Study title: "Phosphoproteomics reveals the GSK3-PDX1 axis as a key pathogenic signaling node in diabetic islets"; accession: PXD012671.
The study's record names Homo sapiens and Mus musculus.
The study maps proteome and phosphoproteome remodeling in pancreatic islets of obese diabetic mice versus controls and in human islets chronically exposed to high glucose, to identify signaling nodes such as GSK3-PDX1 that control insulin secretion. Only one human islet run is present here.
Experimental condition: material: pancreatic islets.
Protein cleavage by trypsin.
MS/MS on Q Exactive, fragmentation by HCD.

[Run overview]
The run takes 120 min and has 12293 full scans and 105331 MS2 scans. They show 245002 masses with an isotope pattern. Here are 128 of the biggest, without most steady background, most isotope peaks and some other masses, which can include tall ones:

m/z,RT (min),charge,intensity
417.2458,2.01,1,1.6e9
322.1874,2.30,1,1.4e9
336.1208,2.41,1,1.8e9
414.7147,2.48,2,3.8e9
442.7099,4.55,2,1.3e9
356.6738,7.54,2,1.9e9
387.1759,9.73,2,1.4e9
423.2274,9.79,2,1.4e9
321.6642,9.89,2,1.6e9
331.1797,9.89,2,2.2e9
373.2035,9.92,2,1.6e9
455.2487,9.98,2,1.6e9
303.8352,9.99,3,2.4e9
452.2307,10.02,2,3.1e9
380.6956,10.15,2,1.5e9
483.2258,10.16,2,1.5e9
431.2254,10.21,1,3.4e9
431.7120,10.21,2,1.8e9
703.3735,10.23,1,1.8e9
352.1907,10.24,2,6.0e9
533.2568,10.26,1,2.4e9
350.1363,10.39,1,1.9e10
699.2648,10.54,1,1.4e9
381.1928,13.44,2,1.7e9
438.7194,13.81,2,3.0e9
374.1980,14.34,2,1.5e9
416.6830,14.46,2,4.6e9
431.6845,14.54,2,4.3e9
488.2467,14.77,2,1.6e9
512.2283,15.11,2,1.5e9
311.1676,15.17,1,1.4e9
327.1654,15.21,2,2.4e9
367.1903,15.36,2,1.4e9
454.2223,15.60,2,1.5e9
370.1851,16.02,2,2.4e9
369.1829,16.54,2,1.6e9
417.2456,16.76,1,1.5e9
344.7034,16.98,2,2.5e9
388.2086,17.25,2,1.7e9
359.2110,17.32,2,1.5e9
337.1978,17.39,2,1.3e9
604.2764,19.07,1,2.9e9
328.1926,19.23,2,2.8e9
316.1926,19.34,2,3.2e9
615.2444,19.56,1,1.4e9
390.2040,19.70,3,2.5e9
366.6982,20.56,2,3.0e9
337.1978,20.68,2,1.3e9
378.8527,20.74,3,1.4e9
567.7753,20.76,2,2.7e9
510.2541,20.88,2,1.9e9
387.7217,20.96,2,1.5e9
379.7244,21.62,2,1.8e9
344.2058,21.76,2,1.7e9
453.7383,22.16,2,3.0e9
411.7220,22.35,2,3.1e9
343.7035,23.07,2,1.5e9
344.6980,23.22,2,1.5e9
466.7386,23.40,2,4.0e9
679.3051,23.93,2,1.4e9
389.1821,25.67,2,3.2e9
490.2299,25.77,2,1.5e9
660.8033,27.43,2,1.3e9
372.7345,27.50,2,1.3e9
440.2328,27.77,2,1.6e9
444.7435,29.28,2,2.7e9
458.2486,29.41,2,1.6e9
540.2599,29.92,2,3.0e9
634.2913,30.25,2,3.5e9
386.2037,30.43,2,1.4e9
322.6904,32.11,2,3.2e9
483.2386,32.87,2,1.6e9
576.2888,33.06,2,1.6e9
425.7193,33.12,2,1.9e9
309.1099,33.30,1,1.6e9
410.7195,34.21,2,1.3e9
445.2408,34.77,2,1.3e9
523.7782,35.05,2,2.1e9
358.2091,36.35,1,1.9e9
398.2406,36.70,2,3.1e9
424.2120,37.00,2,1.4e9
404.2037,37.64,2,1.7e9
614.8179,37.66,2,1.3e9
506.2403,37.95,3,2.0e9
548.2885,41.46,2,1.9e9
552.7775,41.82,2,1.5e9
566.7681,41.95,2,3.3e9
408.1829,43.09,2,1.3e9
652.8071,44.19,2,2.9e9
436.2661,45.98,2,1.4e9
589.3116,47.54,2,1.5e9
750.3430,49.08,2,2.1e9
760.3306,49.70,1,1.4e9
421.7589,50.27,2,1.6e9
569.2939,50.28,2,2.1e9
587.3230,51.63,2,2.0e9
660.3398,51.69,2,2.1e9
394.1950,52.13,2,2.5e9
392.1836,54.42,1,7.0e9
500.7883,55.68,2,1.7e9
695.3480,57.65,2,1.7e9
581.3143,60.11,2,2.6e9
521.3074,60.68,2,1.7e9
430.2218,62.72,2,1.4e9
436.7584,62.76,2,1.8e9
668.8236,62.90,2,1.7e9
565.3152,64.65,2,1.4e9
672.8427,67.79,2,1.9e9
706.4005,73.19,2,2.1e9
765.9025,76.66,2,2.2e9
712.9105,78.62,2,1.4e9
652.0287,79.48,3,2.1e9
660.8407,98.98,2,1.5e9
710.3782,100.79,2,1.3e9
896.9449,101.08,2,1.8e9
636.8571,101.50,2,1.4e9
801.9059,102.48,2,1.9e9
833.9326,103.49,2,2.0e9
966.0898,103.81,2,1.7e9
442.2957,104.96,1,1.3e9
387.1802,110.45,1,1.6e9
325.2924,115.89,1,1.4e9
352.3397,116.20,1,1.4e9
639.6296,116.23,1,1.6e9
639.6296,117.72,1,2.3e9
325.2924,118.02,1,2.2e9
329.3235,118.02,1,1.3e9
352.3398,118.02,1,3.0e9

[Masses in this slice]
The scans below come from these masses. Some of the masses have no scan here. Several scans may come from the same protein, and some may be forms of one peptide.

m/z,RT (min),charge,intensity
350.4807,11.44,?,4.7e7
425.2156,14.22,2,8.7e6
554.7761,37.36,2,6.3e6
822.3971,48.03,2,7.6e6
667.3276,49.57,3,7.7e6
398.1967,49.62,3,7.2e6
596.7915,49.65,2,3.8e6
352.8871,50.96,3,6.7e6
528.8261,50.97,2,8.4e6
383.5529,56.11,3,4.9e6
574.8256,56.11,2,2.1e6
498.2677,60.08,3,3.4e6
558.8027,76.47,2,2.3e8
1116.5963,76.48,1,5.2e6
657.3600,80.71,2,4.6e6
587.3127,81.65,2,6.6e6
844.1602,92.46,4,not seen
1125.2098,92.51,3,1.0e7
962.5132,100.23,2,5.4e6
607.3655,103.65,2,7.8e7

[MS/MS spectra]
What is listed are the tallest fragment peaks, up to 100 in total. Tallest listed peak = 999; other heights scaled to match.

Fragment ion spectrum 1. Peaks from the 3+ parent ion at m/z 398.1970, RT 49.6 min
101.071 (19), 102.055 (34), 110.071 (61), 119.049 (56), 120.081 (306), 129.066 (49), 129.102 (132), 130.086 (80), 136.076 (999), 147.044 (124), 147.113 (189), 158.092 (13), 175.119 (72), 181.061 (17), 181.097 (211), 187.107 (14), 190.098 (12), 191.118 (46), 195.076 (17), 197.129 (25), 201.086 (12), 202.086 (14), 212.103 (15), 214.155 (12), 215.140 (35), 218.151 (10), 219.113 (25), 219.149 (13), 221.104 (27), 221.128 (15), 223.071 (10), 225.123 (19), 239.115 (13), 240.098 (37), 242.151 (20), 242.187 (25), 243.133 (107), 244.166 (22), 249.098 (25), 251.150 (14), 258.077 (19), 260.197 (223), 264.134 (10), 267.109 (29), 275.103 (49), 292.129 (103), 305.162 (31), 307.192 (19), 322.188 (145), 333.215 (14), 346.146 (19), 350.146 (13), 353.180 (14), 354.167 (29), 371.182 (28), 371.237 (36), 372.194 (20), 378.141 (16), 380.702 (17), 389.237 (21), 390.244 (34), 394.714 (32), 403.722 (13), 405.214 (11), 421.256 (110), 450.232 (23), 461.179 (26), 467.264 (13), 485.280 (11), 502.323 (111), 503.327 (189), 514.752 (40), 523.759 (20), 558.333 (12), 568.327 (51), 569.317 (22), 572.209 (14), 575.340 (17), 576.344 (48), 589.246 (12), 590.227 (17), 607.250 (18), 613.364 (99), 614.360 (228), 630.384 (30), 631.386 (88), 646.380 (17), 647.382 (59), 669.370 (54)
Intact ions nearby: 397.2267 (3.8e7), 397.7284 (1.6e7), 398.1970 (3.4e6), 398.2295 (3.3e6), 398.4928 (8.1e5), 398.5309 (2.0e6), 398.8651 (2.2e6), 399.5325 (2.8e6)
Interpretation: EQEHTFVFR [high, 99%]
Protein: Band 4.1-like protein 5 (EPB41L5, Q9HCM4) (or a close relative)
Fragment matches:
175.119 → y1 +R
322.188 → y2 +F
421.256 → y3 +V
568.327 → y4 +F
669.370 → y5 +T
403.722 → y6 2+ +H
158.092 → y1-NH3
305.162 → y2-NH3
394.714 → y6-H2O 2+
523.759 → y8-NH3 2+
240.098 → b2-H2O
607.250 → b5-H2O
102.055 → a1
101.071 → imm. Q
110.071 → imm. H
120.081 → imm. F

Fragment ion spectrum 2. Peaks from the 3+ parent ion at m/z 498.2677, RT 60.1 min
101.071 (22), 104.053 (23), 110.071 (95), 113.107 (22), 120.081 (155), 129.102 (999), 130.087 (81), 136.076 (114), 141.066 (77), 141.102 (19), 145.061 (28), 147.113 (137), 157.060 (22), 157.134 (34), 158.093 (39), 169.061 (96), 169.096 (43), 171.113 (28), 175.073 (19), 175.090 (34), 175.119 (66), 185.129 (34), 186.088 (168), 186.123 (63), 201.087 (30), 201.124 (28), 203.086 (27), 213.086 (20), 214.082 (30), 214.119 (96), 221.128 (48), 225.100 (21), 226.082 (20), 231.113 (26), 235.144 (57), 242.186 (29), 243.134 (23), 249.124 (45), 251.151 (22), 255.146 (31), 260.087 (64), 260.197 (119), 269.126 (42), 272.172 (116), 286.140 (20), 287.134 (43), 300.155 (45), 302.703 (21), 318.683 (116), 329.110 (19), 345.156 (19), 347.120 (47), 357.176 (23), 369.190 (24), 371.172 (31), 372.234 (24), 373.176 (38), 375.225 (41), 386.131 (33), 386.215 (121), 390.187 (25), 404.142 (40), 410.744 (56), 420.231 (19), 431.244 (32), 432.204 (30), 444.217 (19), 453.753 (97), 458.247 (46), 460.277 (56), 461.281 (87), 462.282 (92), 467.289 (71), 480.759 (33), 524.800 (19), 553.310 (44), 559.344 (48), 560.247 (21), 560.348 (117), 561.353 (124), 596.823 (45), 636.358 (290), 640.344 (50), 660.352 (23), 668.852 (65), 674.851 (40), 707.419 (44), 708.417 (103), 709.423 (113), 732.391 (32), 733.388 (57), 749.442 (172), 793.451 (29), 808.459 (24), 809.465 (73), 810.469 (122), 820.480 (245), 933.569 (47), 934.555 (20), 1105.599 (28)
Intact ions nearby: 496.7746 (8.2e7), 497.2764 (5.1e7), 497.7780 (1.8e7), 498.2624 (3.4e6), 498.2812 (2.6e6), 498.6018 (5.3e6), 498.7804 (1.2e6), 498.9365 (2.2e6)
Interpretation: unknown

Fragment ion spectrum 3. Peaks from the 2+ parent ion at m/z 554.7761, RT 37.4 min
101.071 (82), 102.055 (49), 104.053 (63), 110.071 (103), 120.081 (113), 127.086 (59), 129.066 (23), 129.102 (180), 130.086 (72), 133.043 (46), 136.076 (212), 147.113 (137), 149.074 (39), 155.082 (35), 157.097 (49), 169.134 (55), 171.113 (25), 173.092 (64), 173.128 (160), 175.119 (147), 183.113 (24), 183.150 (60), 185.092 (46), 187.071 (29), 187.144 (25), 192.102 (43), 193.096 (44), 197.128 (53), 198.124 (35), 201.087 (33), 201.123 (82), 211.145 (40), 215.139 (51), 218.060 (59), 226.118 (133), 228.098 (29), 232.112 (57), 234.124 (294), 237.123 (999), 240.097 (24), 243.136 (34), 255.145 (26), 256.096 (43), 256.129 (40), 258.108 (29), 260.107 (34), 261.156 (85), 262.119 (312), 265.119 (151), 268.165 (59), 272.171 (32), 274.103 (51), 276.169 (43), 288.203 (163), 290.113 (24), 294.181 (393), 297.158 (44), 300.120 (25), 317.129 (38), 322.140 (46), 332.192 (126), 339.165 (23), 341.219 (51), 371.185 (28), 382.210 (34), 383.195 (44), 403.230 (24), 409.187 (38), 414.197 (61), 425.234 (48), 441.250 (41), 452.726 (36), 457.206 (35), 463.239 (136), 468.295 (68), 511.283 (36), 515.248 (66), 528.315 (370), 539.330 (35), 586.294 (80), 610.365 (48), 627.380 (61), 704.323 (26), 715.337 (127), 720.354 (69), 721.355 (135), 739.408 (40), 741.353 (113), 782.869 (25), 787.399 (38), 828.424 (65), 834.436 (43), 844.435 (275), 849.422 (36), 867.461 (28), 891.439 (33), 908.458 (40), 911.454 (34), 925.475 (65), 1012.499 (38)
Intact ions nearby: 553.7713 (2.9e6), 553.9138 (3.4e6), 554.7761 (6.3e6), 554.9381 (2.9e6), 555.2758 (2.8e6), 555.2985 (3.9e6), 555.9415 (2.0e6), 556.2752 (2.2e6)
Interpretation: TYGC[Carbamidomethyl]VPVANK [high, 99%]
Protein: Sperm-associated antigen 7 (SPAG7, O75391)
Fragment matches:
147.113 → y1 +K
261.156 → y2 +N
332.192 → y3 +A
528.315 → y5 +PV
627.380 → y6 +V
844.435 → y8 +GC[Carbamidomethyl]
265.119 → b2 +TY
322.140 → b3 +G
129.102 → y1-H2O
130.086 → y1-NH3
511.283 → y5-NH3
237.123 → a2
268.165 → PVA internal
317.129 → GC[Carbamidomethyl]V internal
382.210 → PVAN internal
133.043 → imm. C(cam)
136.076 → imm. Y

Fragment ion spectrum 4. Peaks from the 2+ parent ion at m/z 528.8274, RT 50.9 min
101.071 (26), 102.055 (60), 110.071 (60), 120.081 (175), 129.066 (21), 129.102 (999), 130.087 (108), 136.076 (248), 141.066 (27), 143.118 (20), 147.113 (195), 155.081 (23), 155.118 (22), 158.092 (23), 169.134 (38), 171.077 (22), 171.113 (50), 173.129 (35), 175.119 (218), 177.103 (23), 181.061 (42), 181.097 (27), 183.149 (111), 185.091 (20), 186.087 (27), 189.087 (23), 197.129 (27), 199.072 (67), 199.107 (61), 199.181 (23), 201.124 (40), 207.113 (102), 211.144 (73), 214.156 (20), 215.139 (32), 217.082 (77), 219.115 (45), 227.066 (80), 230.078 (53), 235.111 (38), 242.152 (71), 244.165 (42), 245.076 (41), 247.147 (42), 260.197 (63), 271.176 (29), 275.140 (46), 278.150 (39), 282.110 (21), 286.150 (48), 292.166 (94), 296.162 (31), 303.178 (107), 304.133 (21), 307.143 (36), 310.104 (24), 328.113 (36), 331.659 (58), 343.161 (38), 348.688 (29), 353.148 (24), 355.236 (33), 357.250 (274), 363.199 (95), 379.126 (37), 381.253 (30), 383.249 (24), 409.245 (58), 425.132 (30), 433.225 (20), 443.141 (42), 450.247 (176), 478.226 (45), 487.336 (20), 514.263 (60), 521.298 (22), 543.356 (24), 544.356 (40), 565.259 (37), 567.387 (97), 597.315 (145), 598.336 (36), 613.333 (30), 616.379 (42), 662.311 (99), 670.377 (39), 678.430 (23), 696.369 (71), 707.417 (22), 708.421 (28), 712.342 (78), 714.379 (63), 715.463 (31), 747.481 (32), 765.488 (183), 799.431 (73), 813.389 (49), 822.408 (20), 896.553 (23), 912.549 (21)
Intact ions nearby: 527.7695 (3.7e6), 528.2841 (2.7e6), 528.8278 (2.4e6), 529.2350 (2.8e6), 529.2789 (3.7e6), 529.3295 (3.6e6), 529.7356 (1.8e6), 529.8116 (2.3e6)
Interpretation: YKPTPIPIK [fairly high, 95%]
Protein: Desmoglein-2 (DSG2, Q14126)
Fragment matches:
147.113 → y1 +K
260.197 → y2 +I
357.250 → y3 +P
567.387 → y5 +PI
765.488 → y7 +PT
383.249 → y7 2+
292.166 → b2 +YK
129.102 → y1-H2O
130.087 → y1-NH3
747.481 → y7-H2O
275.140 → b2-NH3
278.150 → PTP-H2O internal
296.162 → PTP internal
409.245 → PTPI internal
136.076 → imm. Y
Probable co-eluting peptide: EDTDFFQR/2 at m/z 529.23, with y1 175.119, b2 245.076, y2 303.178, y3 450.247, y4 597.315, y5 712.342, y6 813.389

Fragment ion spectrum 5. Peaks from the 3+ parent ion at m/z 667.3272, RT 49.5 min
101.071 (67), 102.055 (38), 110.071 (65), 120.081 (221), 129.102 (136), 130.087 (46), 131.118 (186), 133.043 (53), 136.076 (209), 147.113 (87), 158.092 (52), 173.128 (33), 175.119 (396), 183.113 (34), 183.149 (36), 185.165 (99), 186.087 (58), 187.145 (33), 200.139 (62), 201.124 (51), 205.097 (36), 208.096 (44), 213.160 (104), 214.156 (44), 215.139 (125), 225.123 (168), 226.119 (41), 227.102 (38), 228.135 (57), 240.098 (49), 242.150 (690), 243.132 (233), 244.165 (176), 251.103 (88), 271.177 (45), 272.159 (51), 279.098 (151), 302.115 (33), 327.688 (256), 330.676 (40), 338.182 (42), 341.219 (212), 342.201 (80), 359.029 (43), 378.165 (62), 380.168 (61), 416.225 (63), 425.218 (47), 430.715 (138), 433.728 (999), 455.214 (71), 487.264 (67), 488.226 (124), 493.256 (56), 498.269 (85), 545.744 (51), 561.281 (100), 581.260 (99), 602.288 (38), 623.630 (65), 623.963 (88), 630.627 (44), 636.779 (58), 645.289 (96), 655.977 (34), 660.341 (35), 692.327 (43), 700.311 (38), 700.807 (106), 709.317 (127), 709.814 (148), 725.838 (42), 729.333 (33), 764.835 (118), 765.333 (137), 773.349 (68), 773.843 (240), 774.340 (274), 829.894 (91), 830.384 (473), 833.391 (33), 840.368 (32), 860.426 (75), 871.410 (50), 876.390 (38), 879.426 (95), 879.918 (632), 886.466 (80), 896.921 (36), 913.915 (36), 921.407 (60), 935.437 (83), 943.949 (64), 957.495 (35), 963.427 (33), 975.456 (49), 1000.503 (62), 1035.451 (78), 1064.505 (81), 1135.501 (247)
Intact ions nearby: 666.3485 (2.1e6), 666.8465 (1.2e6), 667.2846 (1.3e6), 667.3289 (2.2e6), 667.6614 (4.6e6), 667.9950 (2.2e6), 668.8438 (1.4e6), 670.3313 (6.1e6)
Interpretation: IQVLQQ[Deamidated]QADDAEERAER [low, 55%]; alternatively IQVLQ[Deamidated]QQADDAEERAER [low, 40%]
The fragments leave the site open.
Protein: Isoform 2 of Tropomyosin alpha-3 chain (TPM3, P06753-2) (or a close relative)
Fragment matches under the best match:
175.119 → y1 +R
660.341 → y5
330.676 → y5 2+
860.426 → y7 +AE
430.715 → y7 2+
975.456 → y8 +D
488.226 → y8 2+
545.744 → y9 2+ +D
581.260 → y10 2+ +A
645.289 → y11 2+ +Q
709.814 → y12 2+ +Q[Deamidated]
773.843 → y13 2+ +Q
830.384 → y14 2+ +L
879.918 → y15 2+ +V
943.949 → y16 2+ +Q
242.150 → b2 +IQ
341.219 → b3 +V
158.092 → y1-NH3
636.779 → y11-NH3 2+
700.807 → y12-H2O 2+
764.835 → y13-H2O 2+
765.333 → y13-NH3 2+
871.410 → y15-NH3 2+
935.437 → y16-NH3 2+
225.123 → b2-NH3
214.156 → a2
101.071 → imm. Q
102.055 → imm. E
774.340 → y13 2+ 13C

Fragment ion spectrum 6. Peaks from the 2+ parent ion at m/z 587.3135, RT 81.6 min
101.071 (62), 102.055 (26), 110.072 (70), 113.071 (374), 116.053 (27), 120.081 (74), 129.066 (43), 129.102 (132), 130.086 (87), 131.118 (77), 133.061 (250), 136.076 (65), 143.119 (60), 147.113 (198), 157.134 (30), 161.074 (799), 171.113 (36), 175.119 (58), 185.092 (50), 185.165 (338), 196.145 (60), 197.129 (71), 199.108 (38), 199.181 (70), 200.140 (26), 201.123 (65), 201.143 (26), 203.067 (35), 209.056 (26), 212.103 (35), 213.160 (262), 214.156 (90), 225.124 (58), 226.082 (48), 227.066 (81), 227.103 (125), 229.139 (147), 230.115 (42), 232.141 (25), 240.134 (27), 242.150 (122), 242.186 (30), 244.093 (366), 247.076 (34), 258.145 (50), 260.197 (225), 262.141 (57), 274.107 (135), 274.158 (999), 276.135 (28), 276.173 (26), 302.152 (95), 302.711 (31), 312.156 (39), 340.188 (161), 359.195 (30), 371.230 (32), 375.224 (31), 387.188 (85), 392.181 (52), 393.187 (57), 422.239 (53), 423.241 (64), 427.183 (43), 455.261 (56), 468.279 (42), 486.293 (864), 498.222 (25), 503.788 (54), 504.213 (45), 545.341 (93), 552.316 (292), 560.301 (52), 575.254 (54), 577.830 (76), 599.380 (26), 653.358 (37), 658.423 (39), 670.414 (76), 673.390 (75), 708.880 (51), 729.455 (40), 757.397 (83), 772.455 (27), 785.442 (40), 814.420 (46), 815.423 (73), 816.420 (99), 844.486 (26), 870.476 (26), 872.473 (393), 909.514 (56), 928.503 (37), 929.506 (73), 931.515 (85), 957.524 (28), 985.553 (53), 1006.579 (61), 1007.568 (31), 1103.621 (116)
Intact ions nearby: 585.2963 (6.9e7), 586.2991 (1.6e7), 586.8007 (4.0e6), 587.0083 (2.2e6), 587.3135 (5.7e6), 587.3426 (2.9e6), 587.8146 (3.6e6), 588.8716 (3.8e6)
Interpretation: [Carbamidomethyl]-MISDAIPELK [fairly high, 90%]
Protein: Malate dehydrogenase, mitochondrial (MDH2, P40926)
Fragment matches:
147.113 → y1 +K
260.197 → y2 +L
486.293 → y4 +PE
599.380 → y5 +I
670.414 → y6 +A
785.442 → y7 +D
872.473 → y8 +S
985.553 → y9 +I
302.152 → b2 +[Carbamidomethyl]-MI
504.213 → b4 +SD
575.254 → b5 +A
129.102 → y1-H2O
130.086 → y1-NH3
242.186 → y2-H2O
371.230 → y3-H2O
468.279 → y4-H2O
161.074 → a1
274.158 → a2
340.188 → IPE internal
387.188 → ISDA internal
102.055 → imm. E

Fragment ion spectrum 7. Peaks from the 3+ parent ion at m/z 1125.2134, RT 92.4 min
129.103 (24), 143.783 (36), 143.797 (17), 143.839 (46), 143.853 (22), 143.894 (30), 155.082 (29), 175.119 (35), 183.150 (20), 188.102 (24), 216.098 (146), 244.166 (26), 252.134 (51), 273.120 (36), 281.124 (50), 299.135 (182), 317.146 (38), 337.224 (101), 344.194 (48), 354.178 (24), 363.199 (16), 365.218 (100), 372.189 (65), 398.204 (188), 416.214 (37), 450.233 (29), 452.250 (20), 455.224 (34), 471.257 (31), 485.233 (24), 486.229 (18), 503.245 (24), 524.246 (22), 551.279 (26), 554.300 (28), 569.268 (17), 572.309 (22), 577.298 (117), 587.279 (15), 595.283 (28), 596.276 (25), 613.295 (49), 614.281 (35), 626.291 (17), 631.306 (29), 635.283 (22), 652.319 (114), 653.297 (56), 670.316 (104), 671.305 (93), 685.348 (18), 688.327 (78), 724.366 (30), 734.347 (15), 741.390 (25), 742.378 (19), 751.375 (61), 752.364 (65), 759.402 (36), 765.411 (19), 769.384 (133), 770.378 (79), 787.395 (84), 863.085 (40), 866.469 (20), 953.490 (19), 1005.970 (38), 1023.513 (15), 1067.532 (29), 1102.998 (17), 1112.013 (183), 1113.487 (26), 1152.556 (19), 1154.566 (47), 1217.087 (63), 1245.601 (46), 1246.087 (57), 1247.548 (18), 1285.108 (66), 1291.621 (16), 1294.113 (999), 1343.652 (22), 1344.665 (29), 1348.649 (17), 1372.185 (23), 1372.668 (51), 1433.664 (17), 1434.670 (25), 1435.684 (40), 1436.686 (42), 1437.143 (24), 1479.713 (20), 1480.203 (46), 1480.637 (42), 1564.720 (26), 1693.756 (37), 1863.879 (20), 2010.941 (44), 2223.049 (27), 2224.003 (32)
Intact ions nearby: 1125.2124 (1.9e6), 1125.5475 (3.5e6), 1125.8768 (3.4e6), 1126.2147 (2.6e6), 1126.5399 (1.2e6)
Interpretation: NTTVSGAGVPGPLPDFGLEESGHSNSTITTSSTR [high, 99%]
Protein: Desmoglein-2 (DSG2, Q14126)
Fragment matches:
175.119 → y1 +R
363.199 → y3 +ST
450.233 → y4 +S
551.279 → y5 +T
652.319 → y6 +T
765.411 → y7 +I
953.490 → y9 +ST
1067.532 → y10 +N
1154.566 → y11 +S
1291.621 → y12 +H
1348.649 → y13 +G
1435.684 → y14 +S
1564.720 → y15 +E
1693.756 → y16 +E
1863.879 → y18 +GL
2010.941 → y19 +F
1005.970 → y19 2+
1112.013 → y21 2+ +PD
1217.087 → y23 2+ +PL
1245.601 → y24 2+ +G
1294.113 → y25 2+ +P
1343.652 → y26 2+ +V
1479.713 → y30 2+
216.098 → b2 +NT
317.146 → b3 +T
416.214 → b4 +V
503.245 → b5 +S
631.306 → b7 +GA
688.327 → b8 +G
787.395 → b9 +V
569.268 → y11-NH3 2+
1102.998 → y21-H2O 2+
1285.108 → y25-H2O 2+
299.135 → b3-H2O
398.204 → b4-H2O
485.233 → b5-H2O
613.295 → b7-H2O
614.281 → b7-NH3
670.316 → b8-H2O
671.305 → b8-NH3
769.384 → b9-H2O
188.102 → a2
759.402 → a9
155.082 → PG internal
252.134 → PGP internal
273.120 → SGAG internal
365.218 → PGPL internal
577.298 → PGPLPD internal
1436.686 → y14 13C
1480.203 → y30 2+ 13C

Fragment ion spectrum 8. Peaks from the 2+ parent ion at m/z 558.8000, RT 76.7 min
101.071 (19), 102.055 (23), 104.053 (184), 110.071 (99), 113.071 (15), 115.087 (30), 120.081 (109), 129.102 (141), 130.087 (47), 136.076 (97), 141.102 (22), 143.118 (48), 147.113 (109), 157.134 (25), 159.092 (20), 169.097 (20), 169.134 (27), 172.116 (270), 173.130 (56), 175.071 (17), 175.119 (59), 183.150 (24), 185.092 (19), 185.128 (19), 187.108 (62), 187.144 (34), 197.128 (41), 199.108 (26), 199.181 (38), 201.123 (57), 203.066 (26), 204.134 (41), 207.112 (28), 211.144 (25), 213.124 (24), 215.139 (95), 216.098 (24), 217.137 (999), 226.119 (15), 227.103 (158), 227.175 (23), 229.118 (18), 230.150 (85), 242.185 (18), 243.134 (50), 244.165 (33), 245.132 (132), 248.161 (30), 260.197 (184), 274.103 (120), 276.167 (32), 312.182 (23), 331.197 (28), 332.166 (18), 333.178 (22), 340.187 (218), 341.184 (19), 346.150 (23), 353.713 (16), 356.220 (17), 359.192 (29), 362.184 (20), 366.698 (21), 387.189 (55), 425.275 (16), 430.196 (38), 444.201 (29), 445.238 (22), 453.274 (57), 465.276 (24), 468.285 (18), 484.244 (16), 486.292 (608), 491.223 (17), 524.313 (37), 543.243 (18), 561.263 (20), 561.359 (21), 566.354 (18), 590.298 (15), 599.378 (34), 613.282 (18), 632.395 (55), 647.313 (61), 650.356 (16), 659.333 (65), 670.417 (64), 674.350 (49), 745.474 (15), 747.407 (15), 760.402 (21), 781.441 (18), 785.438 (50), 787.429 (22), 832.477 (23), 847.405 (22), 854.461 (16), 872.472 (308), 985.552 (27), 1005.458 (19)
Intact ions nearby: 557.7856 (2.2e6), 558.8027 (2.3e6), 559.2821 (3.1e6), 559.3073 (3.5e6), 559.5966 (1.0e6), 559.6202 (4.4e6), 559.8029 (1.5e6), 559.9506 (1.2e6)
Against scan 6, the neutral mass is about 57.03 Da lighter. The peaks in common include scan 6's y1, y2, y4, y5, y6, y7, y8 and y9. Moved by the same mass: scan 6's b2 to 245.132.
Interpretation: MISDAIPELK [high, 99%]
Protein: Malate dehydrogenase, mitochondrial (MDH2, P40926)
Fragment matches:
147.113 → y1 +K
260.197 → y2 +L
486.292 → y4 +PE
599.378 → y5 +I
670.417 → y6 +A
785.438 → y7 +D
872.472 → y8 +S
985.552 → y9 +I
245.132 → b2 +MI
332.166 → b3 +S
129.102 → y1-H2O
130.087 → y1-NH3
242.185 → y2-H2O
468.285 → y4-H2O
854.461 → y8-H2O
217.137 → a2
157.134 → AI-CO internal
173.130 → IS-CO internal
175.071 → SD-CO internal
183.150 → IP-CO internal
185.128 → AI internal
199.108 → PE-CO internal
201.123 → IS internal
203.066 → SD internal
211.144 → IP internal
215.139 → EL-CO internal
227.103 → PE internal
243.134 → EL internal
274.103 → SDA internal
340.187 → IPE internal
387.189 → ISDA internal
453.274 → IPEL internal
102.055 → imm. E
104.053 → imm. M

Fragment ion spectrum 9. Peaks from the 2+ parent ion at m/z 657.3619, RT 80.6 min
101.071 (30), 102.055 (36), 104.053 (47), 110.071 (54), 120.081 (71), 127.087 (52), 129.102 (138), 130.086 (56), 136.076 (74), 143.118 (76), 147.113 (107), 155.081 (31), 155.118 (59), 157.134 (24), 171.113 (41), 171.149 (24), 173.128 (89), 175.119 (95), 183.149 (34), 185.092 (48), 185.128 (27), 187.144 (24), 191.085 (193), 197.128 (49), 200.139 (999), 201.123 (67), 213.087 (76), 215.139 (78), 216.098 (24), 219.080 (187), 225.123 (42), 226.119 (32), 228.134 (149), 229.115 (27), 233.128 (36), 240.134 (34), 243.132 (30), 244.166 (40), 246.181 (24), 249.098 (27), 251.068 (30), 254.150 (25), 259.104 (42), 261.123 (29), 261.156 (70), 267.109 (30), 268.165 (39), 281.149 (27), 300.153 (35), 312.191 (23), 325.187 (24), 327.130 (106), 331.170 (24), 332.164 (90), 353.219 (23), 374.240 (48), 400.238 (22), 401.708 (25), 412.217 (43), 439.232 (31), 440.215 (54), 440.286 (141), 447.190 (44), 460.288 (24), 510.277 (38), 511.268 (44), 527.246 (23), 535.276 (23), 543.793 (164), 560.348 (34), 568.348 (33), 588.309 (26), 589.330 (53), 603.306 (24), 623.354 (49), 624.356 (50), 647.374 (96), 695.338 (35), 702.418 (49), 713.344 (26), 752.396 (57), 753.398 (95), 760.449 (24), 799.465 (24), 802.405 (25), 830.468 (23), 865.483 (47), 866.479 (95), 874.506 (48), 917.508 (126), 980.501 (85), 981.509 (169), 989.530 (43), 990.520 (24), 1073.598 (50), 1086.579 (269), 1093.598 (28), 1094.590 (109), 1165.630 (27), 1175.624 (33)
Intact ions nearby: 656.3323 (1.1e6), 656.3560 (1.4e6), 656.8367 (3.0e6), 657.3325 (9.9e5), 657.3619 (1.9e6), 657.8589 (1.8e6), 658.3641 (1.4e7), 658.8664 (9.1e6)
Interpretation: [Carbamidomethyl]-GLPDNISSVLNK [low, 40%]
Protein: UTP--glucose-1-phosphate uridylyltransferase (UGP2, Q16851), if the peptide is right
Fragment matches:
147.113 → y1 +K
261.156 → y2 +N
374.240 → y3 +L
647.374 → y6 +SSV
760.449 → y7 +I
874.506 → y8 +N
989.530 → y9 +D
1086.579 → y10 +P
543.793 → y10 2+
228.134 → b2 +[Carbamidomethyl]-GL
325.187 → b3 +P
440.215 → b4 +D
129.102 → y1-H2O
130.086 → y1-NH3
535.276 → y10-NH3 2+
200.139 → a2
412.217 → a4
327.130 → PDN internal
527.246 → PDNIS internal

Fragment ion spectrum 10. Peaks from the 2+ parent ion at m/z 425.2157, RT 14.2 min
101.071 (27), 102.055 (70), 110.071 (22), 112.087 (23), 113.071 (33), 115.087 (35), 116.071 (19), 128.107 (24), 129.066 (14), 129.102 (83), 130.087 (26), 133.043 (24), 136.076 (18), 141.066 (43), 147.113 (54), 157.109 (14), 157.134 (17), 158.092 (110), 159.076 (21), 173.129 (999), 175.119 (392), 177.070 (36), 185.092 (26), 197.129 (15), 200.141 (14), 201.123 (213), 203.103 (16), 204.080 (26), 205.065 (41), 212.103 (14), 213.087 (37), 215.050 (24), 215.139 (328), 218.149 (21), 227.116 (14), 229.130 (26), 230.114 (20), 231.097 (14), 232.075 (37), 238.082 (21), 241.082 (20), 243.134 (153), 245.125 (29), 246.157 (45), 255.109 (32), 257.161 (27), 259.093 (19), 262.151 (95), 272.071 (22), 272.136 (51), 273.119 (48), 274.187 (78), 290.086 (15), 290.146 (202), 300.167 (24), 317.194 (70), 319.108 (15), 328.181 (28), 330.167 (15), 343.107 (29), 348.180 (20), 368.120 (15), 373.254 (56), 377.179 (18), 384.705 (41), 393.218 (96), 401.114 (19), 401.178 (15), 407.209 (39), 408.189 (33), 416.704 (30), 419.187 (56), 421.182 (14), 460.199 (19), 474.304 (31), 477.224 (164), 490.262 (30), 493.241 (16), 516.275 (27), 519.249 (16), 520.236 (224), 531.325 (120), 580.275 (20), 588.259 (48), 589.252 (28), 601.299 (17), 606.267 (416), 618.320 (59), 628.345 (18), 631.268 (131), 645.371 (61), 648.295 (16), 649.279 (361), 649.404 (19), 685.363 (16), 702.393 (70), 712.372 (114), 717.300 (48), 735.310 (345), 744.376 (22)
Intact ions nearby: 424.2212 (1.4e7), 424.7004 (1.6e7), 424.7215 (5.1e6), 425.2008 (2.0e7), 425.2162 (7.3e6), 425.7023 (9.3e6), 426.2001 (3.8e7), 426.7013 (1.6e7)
Interpretation: M[Oxidation]GNGTVVR [high, 99%]
Protein: Galectin-4 (LGALS4, P56470)
Fragment matches:
175.119 → y1 +R
274.187 → y2 +V
373.254 → y3 +V
474.304 → y4 +T
531.325 → y5 +G
645.371 → y6 +N
702.393 → y7 +G
205.065 → b2 +M[Oxidation]G
319.108 → b3 +N
157.109 → y1-H2O
158.092 → y1-NH3
257.161 → y2-NH3
628.345 → y6-NH3
685.363 → y7-NH3
141.066 → b2-CH4SO
255.109 → b3-CH4SO
177.070 → a2
393.218 → p-CH4SO 2+
416.704 → p-NH3 2+
112.087 → imm. R-NH3

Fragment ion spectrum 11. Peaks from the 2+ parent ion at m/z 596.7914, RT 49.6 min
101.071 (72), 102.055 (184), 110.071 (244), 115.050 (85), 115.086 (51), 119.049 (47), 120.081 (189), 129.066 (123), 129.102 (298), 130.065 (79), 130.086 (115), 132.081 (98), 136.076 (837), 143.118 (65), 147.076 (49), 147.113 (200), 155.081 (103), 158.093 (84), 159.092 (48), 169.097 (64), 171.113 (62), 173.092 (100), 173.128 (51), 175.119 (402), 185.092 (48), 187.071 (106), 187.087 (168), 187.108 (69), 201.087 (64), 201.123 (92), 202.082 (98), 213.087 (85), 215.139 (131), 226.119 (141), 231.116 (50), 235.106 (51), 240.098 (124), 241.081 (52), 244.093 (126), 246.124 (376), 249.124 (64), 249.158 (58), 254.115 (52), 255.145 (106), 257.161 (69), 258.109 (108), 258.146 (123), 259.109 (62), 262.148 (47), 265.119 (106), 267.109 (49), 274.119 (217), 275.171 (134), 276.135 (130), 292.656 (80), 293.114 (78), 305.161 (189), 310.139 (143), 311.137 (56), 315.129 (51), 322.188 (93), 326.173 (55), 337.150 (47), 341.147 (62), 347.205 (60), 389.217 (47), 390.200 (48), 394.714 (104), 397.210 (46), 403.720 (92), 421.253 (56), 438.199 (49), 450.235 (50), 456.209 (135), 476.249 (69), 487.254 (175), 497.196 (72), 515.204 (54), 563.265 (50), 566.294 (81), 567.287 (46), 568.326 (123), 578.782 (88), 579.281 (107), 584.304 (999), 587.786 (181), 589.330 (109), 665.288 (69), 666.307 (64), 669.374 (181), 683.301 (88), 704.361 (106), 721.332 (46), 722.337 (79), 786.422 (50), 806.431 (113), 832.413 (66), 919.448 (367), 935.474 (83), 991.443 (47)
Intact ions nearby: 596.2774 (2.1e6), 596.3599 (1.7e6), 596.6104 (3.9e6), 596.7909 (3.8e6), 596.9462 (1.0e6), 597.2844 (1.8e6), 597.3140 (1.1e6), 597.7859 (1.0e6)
The same neutral mass as scan 1, at another charge and at about the same time. The peaks in common include scan 1's y1, y2, y3, y4, y5 and y6 2+.
Interpretation: EQEHTFVFR [high, 99%]
Protein: Band 4.1-like protein 5 (EPB41L5, Q9HCM4) (or a close relative)
Fragment matches:
175.119 → y1 +R
322.188 → y2 +F
421.253 → y3 +V
568.326 → y4 +F
669.374 → y5 +T
806.431 → y6 +H
403.720 → y6 2+
935.474 → y7 +E
258.109 → b2 +EQ
158.093 → y1-NH3
305.161 → y2-NH3
394.714 → y6-H2O 2+
240.098 → b2-H2O
241.081 → b2-NH3
102.055 → a1
587.786 → p-H2O 2+
101.071 → imm. Q
110.071 → imm. H
120.081 → imm. F
Probable co-eluting peptide: EAAGEGPALYEDPPDQK/3 at m/z 596.28, with y1 147.113, b2 201.087, y2 275.171, y3 390.200, y4 487.254, y5 584.304, b8 683.301, y8 991.443

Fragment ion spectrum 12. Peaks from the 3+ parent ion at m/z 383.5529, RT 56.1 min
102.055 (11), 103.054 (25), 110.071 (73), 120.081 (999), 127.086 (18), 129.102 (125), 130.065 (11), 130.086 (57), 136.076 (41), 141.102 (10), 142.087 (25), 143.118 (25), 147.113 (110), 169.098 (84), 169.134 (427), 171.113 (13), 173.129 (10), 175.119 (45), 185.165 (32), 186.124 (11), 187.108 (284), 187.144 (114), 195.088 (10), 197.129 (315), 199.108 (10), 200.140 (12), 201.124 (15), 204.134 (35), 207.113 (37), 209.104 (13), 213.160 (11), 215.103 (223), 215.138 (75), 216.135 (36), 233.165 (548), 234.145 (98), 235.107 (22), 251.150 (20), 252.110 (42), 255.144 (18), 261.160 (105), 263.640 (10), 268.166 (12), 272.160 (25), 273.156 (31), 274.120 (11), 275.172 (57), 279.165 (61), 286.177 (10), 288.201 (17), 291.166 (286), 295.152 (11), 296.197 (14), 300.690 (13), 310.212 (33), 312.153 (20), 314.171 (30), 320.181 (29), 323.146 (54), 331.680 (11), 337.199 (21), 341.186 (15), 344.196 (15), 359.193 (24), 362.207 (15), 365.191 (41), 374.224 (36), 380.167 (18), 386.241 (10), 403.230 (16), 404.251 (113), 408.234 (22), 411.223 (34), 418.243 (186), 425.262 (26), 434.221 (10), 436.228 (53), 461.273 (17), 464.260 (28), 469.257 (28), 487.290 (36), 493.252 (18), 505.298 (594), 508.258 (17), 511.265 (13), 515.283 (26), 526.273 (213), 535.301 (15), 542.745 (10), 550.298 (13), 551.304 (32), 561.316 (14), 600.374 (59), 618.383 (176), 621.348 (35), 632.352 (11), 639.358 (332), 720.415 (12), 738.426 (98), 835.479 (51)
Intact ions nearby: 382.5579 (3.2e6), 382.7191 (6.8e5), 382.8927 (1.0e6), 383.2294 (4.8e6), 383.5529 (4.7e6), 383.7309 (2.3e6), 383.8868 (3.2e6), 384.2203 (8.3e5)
Interpretation: VN[Deamidated]VPVIGGHAGK [high, 98%]
Protein: Malate dehydrogenase, mitochondrial (MDH2, P40926)
Fragment matches:
147.113 → y1 +K
204.134 → y2 +G
275.172 → y3 +A
469.257 → y5 +GH
526.273 → y6 +G
263.640 → y6 2+
639.358 → y7 +I
320.181 → y7 2+
738.426 → y8 +V
835.479 → y9 +P
418.243 → y9 2+
279.165 → y9 3+
215.103 → b2 +VN[Deamidated]
314.171 → b3 +V
411.223 → b4 +P
129.102 → y1-H2O
130.086 → y1-NH3
186.124 → y2-H2O
464.260 → b10-H2O 2+
187.108 → a2
286.177 → a3
252.110 → GGH internal
296.197 → VPV internal
310.212 → PVI internal
312.153 → N[Deamidated]VP internal
323.146 → GGHA internal
365.191 → IGGH internal
561.316 → PVIGGH internal
110.071 → imm. H

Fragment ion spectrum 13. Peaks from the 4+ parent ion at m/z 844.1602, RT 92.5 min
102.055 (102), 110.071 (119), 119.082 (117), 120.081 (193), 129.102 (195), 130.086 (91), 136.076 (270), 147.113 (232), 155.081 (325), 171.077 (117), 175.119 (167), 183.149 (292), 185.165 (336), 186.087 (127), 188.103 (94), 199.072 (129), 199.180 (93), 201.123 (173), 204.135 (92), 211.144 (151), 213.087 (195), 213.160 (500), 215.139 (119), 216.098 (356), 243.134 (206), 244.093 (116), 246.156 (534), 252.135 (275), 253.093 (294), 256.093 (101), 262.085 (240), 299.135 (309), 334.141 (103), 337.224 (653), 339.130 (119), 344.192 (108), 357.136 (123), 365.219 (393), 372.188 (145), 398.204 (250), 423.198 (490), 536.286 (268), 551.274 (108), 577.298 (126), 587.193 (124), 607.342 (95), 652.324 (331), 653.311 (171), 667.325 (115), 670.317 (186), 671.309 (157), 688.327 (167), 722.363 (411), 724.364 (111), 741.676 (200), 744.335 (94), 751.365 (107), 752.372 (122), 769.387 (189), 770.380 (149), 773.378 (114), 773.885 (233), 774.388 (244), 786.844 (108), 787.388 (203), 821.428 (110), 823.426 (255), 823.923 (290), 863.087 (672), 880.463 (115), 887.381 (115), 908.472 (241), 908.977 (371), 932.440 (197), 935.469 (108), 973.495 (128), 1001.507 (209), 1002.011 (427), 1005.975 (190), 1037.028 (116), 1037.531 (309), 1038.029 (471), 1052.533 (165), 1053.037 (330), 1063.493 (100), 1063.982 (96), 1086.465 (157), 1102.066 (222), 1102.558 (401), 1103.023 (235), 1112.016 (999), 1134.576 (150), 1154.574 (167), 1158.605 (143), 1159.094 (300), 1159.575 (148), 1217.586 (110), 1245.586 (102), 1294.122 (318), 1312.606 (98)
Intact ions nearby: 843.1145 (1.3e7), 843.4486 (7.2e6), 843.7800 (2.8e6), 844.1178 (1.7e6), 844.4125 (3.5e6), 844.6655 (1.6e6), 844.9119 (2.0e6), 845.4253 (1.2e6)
Same neutral mass as scan 7, at another charge and at about the same time. Shared peaks include scan 7's y1, y5, y6, y11, y19 2+, y21 2+, y24 2+ and y25 2+.
Interpretation: NTTVSGAGVPGPLPDFGLEESGHSNSTITTSSTR [fairly high, 90%]
Protein: Desmoglein-2 (DSG2, Q14126)
Fragment matches:
175.119 → y1 +R
551.274 → y5
652.324 → y6 +T
1154.574 → y11
932.440 → y18 2+
1005.975 → y19 2+ +F
1063.493 → y20 2+ +D
1112.016 → y21 2+ +P
741.676 → y21 3+
1245.586 → y24 2+ +GPL
1294.122 → y25 2+ +P
863.087 → y25 3+
216.098 → b2 +NT
688.327 → b8
787.388 → b9 +V
935.469 → y9-H2O
1103.023 → y21-H2O 2+
199.072 → b2-NH3
299.135 → b3-H2O
398.204 → b4-H2O
670.317 → b8-H2O
671.309 → b8-NH3
769.387 → b9-H2O
770.380 → b9-NH3
1134.576 → b13-NH3
188.103 → a2
186.087 → GAG internal
252.135 → PGP internal
365.219 → PGPL internal
577.298 → PGPLPD internal
102.055 → imm. E
110.071 → imm. H
120.081 → imm. F

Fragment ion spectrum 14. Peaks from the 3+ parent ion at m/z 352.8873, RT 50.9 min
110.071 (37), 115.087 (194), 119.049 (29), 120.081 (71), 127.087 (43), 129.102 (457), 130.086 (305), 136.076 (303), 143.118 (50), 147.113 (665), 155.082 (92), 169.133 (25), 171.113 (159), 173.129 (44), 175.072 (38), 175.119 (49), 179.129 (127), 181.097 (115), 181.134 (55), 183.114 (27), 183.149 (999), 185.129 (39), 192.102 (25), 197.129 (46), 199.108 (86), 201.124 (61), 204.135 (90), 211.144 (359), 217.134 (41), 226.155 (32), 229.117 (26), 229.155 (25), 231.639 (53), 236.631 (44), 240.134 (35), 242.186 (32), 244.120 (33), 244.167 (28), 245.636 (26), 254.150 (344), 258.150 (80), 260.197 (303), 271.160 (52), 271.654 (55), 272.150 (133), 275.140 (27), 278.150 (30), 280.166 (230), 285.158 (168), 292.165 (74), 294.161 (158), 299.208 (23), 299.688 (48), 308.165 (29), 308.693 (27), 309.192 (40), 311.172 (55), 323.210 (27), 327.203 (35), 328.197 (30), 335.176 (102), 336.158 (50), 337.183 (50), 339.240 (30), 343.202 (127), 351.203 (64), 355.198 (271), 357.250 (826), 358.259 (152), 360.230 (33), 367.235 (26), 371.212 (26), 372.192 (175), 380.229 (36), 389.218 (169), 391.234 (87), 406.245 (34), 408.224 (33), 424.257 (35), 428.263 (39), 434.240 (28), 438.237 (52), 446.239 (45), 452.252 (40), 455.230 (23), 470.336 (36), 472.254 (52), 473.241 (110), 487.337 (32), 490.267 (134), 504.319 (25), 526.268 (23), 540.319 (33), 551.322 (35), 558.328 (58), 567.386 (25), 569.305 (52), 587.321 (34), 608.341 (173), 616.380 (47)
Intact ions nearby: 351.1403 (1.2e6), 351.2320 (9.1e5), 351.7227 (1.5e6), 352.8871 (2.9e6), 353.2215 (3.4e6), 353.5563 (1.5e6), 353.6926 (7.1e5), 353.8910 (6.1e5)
The same neutral mass as scan 4, in a different charge state and at about the same time. Recurring here: scan 4's b2, y1, y2, y3 and y5.
Interpretation: YKPTPIPIK [high, 99%]
Protein: Desmoglein-2 (DSG2, Q14126)
Fragment matches:
147.113 → y1 +K
260.197 → y2 +I
357.250 → y3 +P
179.129 → y3 2+
470.336 → y4 +I
567.386 → y5 +P
292.165 → b2 +YK
389.218 → b3 +P
490.267 → b4 +T
245.636 → b4 2+
587.321 → b5 +P
294.161 → b5 2+
129.102 → y1-H2O
130.086 → y1-NH3
242.186 → y2-H2O
339.240 → y3-H2O
275.140 → b2-NH3
371.212 → b3-H2O
372.192 → b3-NH3
472.254 → b4-H2O
473.241 → b4-NH3
236.631 → b4-H2O 2+
569.305 → b5-H2O
285.158 → b5-H2O 2+
309.192 → KPT-H2O internal
327.203 → KPT internal
424.257 → KPTP internal
136.076 → imm. Y

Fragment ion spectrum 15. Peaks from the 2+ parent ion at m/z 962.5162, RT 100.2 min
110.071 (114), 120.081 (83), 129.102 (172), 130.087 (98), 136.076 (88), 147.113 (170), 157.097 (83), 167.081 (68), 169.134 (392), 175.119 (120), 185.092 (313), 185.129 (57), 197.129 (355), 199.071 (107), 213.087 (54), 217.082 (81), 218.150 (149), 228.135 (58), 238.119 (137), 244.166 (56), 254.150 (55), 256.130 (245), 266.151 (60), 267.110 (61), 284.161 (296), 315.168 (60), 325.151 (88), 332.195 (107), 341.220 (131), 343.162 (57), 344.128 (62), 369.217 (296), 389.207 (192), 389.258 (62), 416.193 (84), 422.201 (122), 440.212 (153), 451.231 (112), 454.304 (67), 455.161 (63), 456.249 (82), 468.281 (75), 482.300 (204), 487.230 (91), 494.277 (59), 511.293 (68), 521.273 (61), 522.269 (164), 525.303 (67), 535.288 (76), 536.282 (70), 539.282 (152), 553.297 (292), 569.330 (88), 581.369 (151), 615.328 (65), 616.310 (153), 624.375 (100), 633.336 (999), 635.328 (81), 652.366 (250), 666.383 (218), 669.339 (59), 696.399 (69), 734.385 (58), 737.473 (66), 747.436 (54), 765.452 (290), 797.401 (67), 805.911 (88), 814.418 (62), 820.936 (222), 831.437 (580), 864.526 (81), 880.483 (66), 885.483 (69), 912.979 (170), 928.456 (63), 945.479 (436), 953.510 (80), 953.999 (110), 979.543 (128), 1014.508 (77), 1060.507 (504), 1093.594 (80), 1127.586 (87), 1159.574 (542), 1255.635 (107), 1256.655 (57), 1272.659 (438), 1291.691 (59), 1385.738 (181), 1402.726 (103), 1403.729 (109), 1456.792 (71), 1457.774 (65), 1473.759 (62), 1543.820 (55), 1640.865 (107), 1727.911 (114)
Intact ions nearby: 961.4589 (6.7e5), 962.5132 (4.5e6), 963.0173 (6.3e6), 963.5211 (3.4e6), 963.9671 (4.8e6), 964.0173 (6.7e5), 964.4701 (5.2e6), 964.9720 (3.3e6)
Interpretation: VPSPSALLVDNPTPFGNAK [high, 99%]
Protein: SH3 domain-binding protein 4 (SH3BP4, Q9P0V3)
Fragment matches:
147.113 → y1 +K
218.150 → y2 +A
332.195 → y3 +N
536.282 → y5 +FG
633.336 → y6 +P
734.385 → y7 +T
831.437 → y8 +P
945.479 → y9 +N
1060.507 → y10 +D
1159.574 → y11 +V
1272.659 → y12 +L
1385.738 → y13 +L
1456.792 → y14 +A
1543.820 → y15 +S
1640.865 → y16 +P
820.936 → y16 2+
1727.911 → y17 +S
912.979 → y18 2+ +P
197.129 → b2 +VP
284.161 → b3 +S
539.282 → b6 +PSA
652.366 → b7 +L
765.452 → b8 +L
864.526 → b9 +V
979.543 → b10 +D
1093.594 → b11 +N
1291.691 → b13 +PT
129.102 → y1-H2O
130.087 → y1-NH3
315.168 → y3-NH3
616.310 → y6-NH3
814.418 → y8-NH3
928.456 → y9-NH3
1255.635 → y12-NH3
266.151 → b3-H2O
521.273 → b6-H2O
747.436 → b8-H2O
169.134 → a2
624.375 → a7
953.510 → p-H2O 2+
953.999 → p-NH3 2+
157.097 → PS-CO internal
167.081 → PS-H2O internal
185.092 → PS internal
185.129 → AL internal
238.119 → PSA-H2O internal
256.130 → PSA internal
343.162 → SPSA internal
369.217 → PSAL internal
416.193 → PFGN internal
440.212 → PSPSA internal
482.300 → PSALL internal
487.230 → PFGNA internal
553.297 → PSPSAL internal
581.369 → PSALLV internal
120.081 → imm. F

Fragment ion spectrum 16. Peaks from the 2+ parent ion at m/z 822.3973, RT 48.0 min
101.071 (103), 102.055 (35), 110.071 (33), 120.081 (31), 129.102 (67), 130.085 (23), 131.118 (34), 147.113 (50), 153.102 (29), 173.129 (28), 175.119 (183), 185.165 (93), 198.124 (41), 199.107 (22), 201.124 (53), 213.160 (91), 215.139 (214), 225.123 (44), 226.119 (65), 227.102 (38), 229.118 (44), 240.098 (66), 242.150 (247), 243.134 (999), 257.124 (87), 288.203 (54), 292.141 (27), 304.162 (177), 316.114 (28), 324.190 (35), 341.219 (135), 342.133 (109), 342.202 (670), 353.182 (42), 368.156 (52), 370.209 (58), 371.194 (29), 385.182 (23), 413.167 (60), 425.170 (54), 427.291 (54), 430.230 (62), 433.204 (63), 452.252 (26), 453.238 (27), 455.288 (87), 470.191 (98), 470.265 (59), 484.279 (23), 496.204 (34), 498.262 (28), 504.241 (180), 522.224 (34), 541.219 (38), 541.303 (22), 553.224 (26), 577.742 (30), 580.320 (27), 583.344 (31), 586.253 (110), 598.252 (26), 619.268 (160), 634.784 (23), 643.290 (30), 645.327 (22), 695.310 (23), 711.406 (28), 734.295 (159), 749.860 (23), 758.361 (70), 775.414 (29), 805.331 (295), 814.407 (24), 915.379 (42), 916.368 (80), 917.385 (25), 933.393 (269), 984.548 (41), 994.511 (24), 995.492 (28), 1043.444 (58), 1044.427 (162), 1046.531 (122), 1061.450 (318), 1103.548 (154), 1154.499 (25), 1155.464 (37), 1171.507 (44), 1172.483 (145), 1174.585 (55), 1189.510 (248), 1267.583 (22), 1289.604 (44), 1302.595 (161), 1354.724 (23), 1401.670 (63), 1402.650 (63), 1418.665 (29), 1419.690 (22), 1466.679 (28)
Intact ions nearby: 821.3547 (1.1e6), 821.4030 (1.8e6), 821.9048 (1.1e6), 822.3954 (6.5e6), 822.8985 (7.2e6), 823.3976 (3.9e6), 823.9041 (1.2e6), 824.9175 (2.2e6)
Interpretation: IQ[Deamidated]VLQQQADDAEER [fairly high, 95%]
Protein: Isoform 2 of Tropomyosin alpha-3 chain (TPM3, P06753-2) (or a close relative)
Fragment matches:
175.119 → y1 +R
304.162 → y2 +E
433.204 → y3 +E
504.241 → y4 +A
619.268 → y5 +D
734.295 → y6 +D
805.331 → y7 +A
933.393 → y8 +Q
1061.450 → y9 +Q
1189.510 → y10 +Q
1302.595 → y11 +L
1401.670 → y12 +V
243.134 → b2 +IQ[Deamidated]
342.202 → b3 +V
455.288 → b4 +L
583.344 → b5 +Q
711.406 → b6 +Q
915.379 → y8-H2O
916.368 → y8-NH3
1043.444 → y9-H2O
1044.427 → y9-NH3
522.224 → y9-H2O 2+
1171.507 → y10-H2O
1172.483 → y10-NH3
586.253 → y10-H2O 2+
643.290 → y11-NH3 2+
225.123 → b2-H2O
324.190 → b3-H2O
215.139 → a2
427.291 → a4
185.165 → VL-CO internal
201.124 → Q[Deamidated]V-CO internal
213.160 → VL internal
229.118 → Q[Deamidated]V internal
242.150 → LQ internal
257.124 → QQ internal
316.114 → DAE internal
341.219 → VLQ internal
370.209 → LQQ internal
385.182 → QQQ internal
101.071 → imm. Q
102.055 → imm. E

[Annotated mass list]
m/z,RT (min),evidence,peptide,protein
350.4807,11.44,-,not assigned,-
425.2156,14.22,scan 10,M[Oxidation]GNGTVVR,LGALS4
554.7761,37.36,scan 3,TYGC[Carbamidomethyl]VPVANK,SPAG7
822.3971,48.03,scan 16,IQ[Deamidated]VLQQQADDAEER,TPM3 (or a close relative)
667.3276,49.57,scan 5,IQVLQQ[Deamidated]QADDAEERAER (site uncertain),TPM3 (or a close relative)
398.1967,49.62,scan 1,EQEHTFVFR,EPB41L5 (or a close relative)
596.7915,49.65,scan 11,EQEHTFVFR,EPB41L5 (or a close relative)
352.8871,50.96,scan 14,YKPTPIPIK,DSG2
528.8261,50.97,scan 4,YKPTPIPIK,DSG2
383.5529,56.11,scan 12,VN[Deamidated]VPVIGGHAGK,MDH2
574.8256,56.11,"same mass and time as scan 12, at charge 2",VN[Deamidated]VPVIGGHAGK,MDH2
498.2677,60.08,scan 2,not assigned,-
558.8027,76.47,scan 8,MISDAIPELK,MDH2
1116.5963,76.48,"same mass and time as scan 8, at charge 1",MISDAIPELK,MDH2
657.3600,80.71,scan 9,[Carbamidomethyl]-GLPDNISSVLNK (only a guess),"UGP2, if the peptide is right"
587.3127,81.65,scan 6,[Carbamidomethyl]-MISDAIPELK,MDH2
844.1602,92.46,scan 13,NTTVSGAGVPGPLPDFGLEESGHSNSTITTSSTR,DSG2
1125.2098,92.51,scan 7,NTTVSGAGVPGPLPDFGLEESGHSNSTITTSSTR,DSG2
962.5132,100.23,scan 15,VPSPSALLVDNPTPFGNAK,SH3BP4
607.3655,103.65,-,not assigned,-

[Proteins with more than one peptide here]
- Scans 4, 7, 13 and 14: 2 peptides of Desmoglein-2 (DSG2, Q14126). These scans cover residues 368-376 and 1073-1106 of its 1118 residues.
- Scans 5 and 16: 2 peptides of Isoform 2 of Tropomyosin alpha-3 chain (TPM3, P06753-2). These scans cover residues 14-30 of its 248 residues. Each could also come from a close relative.
- Scans 6, 8 and 12: 2 peptides of Malate dehydrogenase, mitochondrial (MDH2, P40926). These scans cover residues 192-203 and 315-324 of its 338 residues.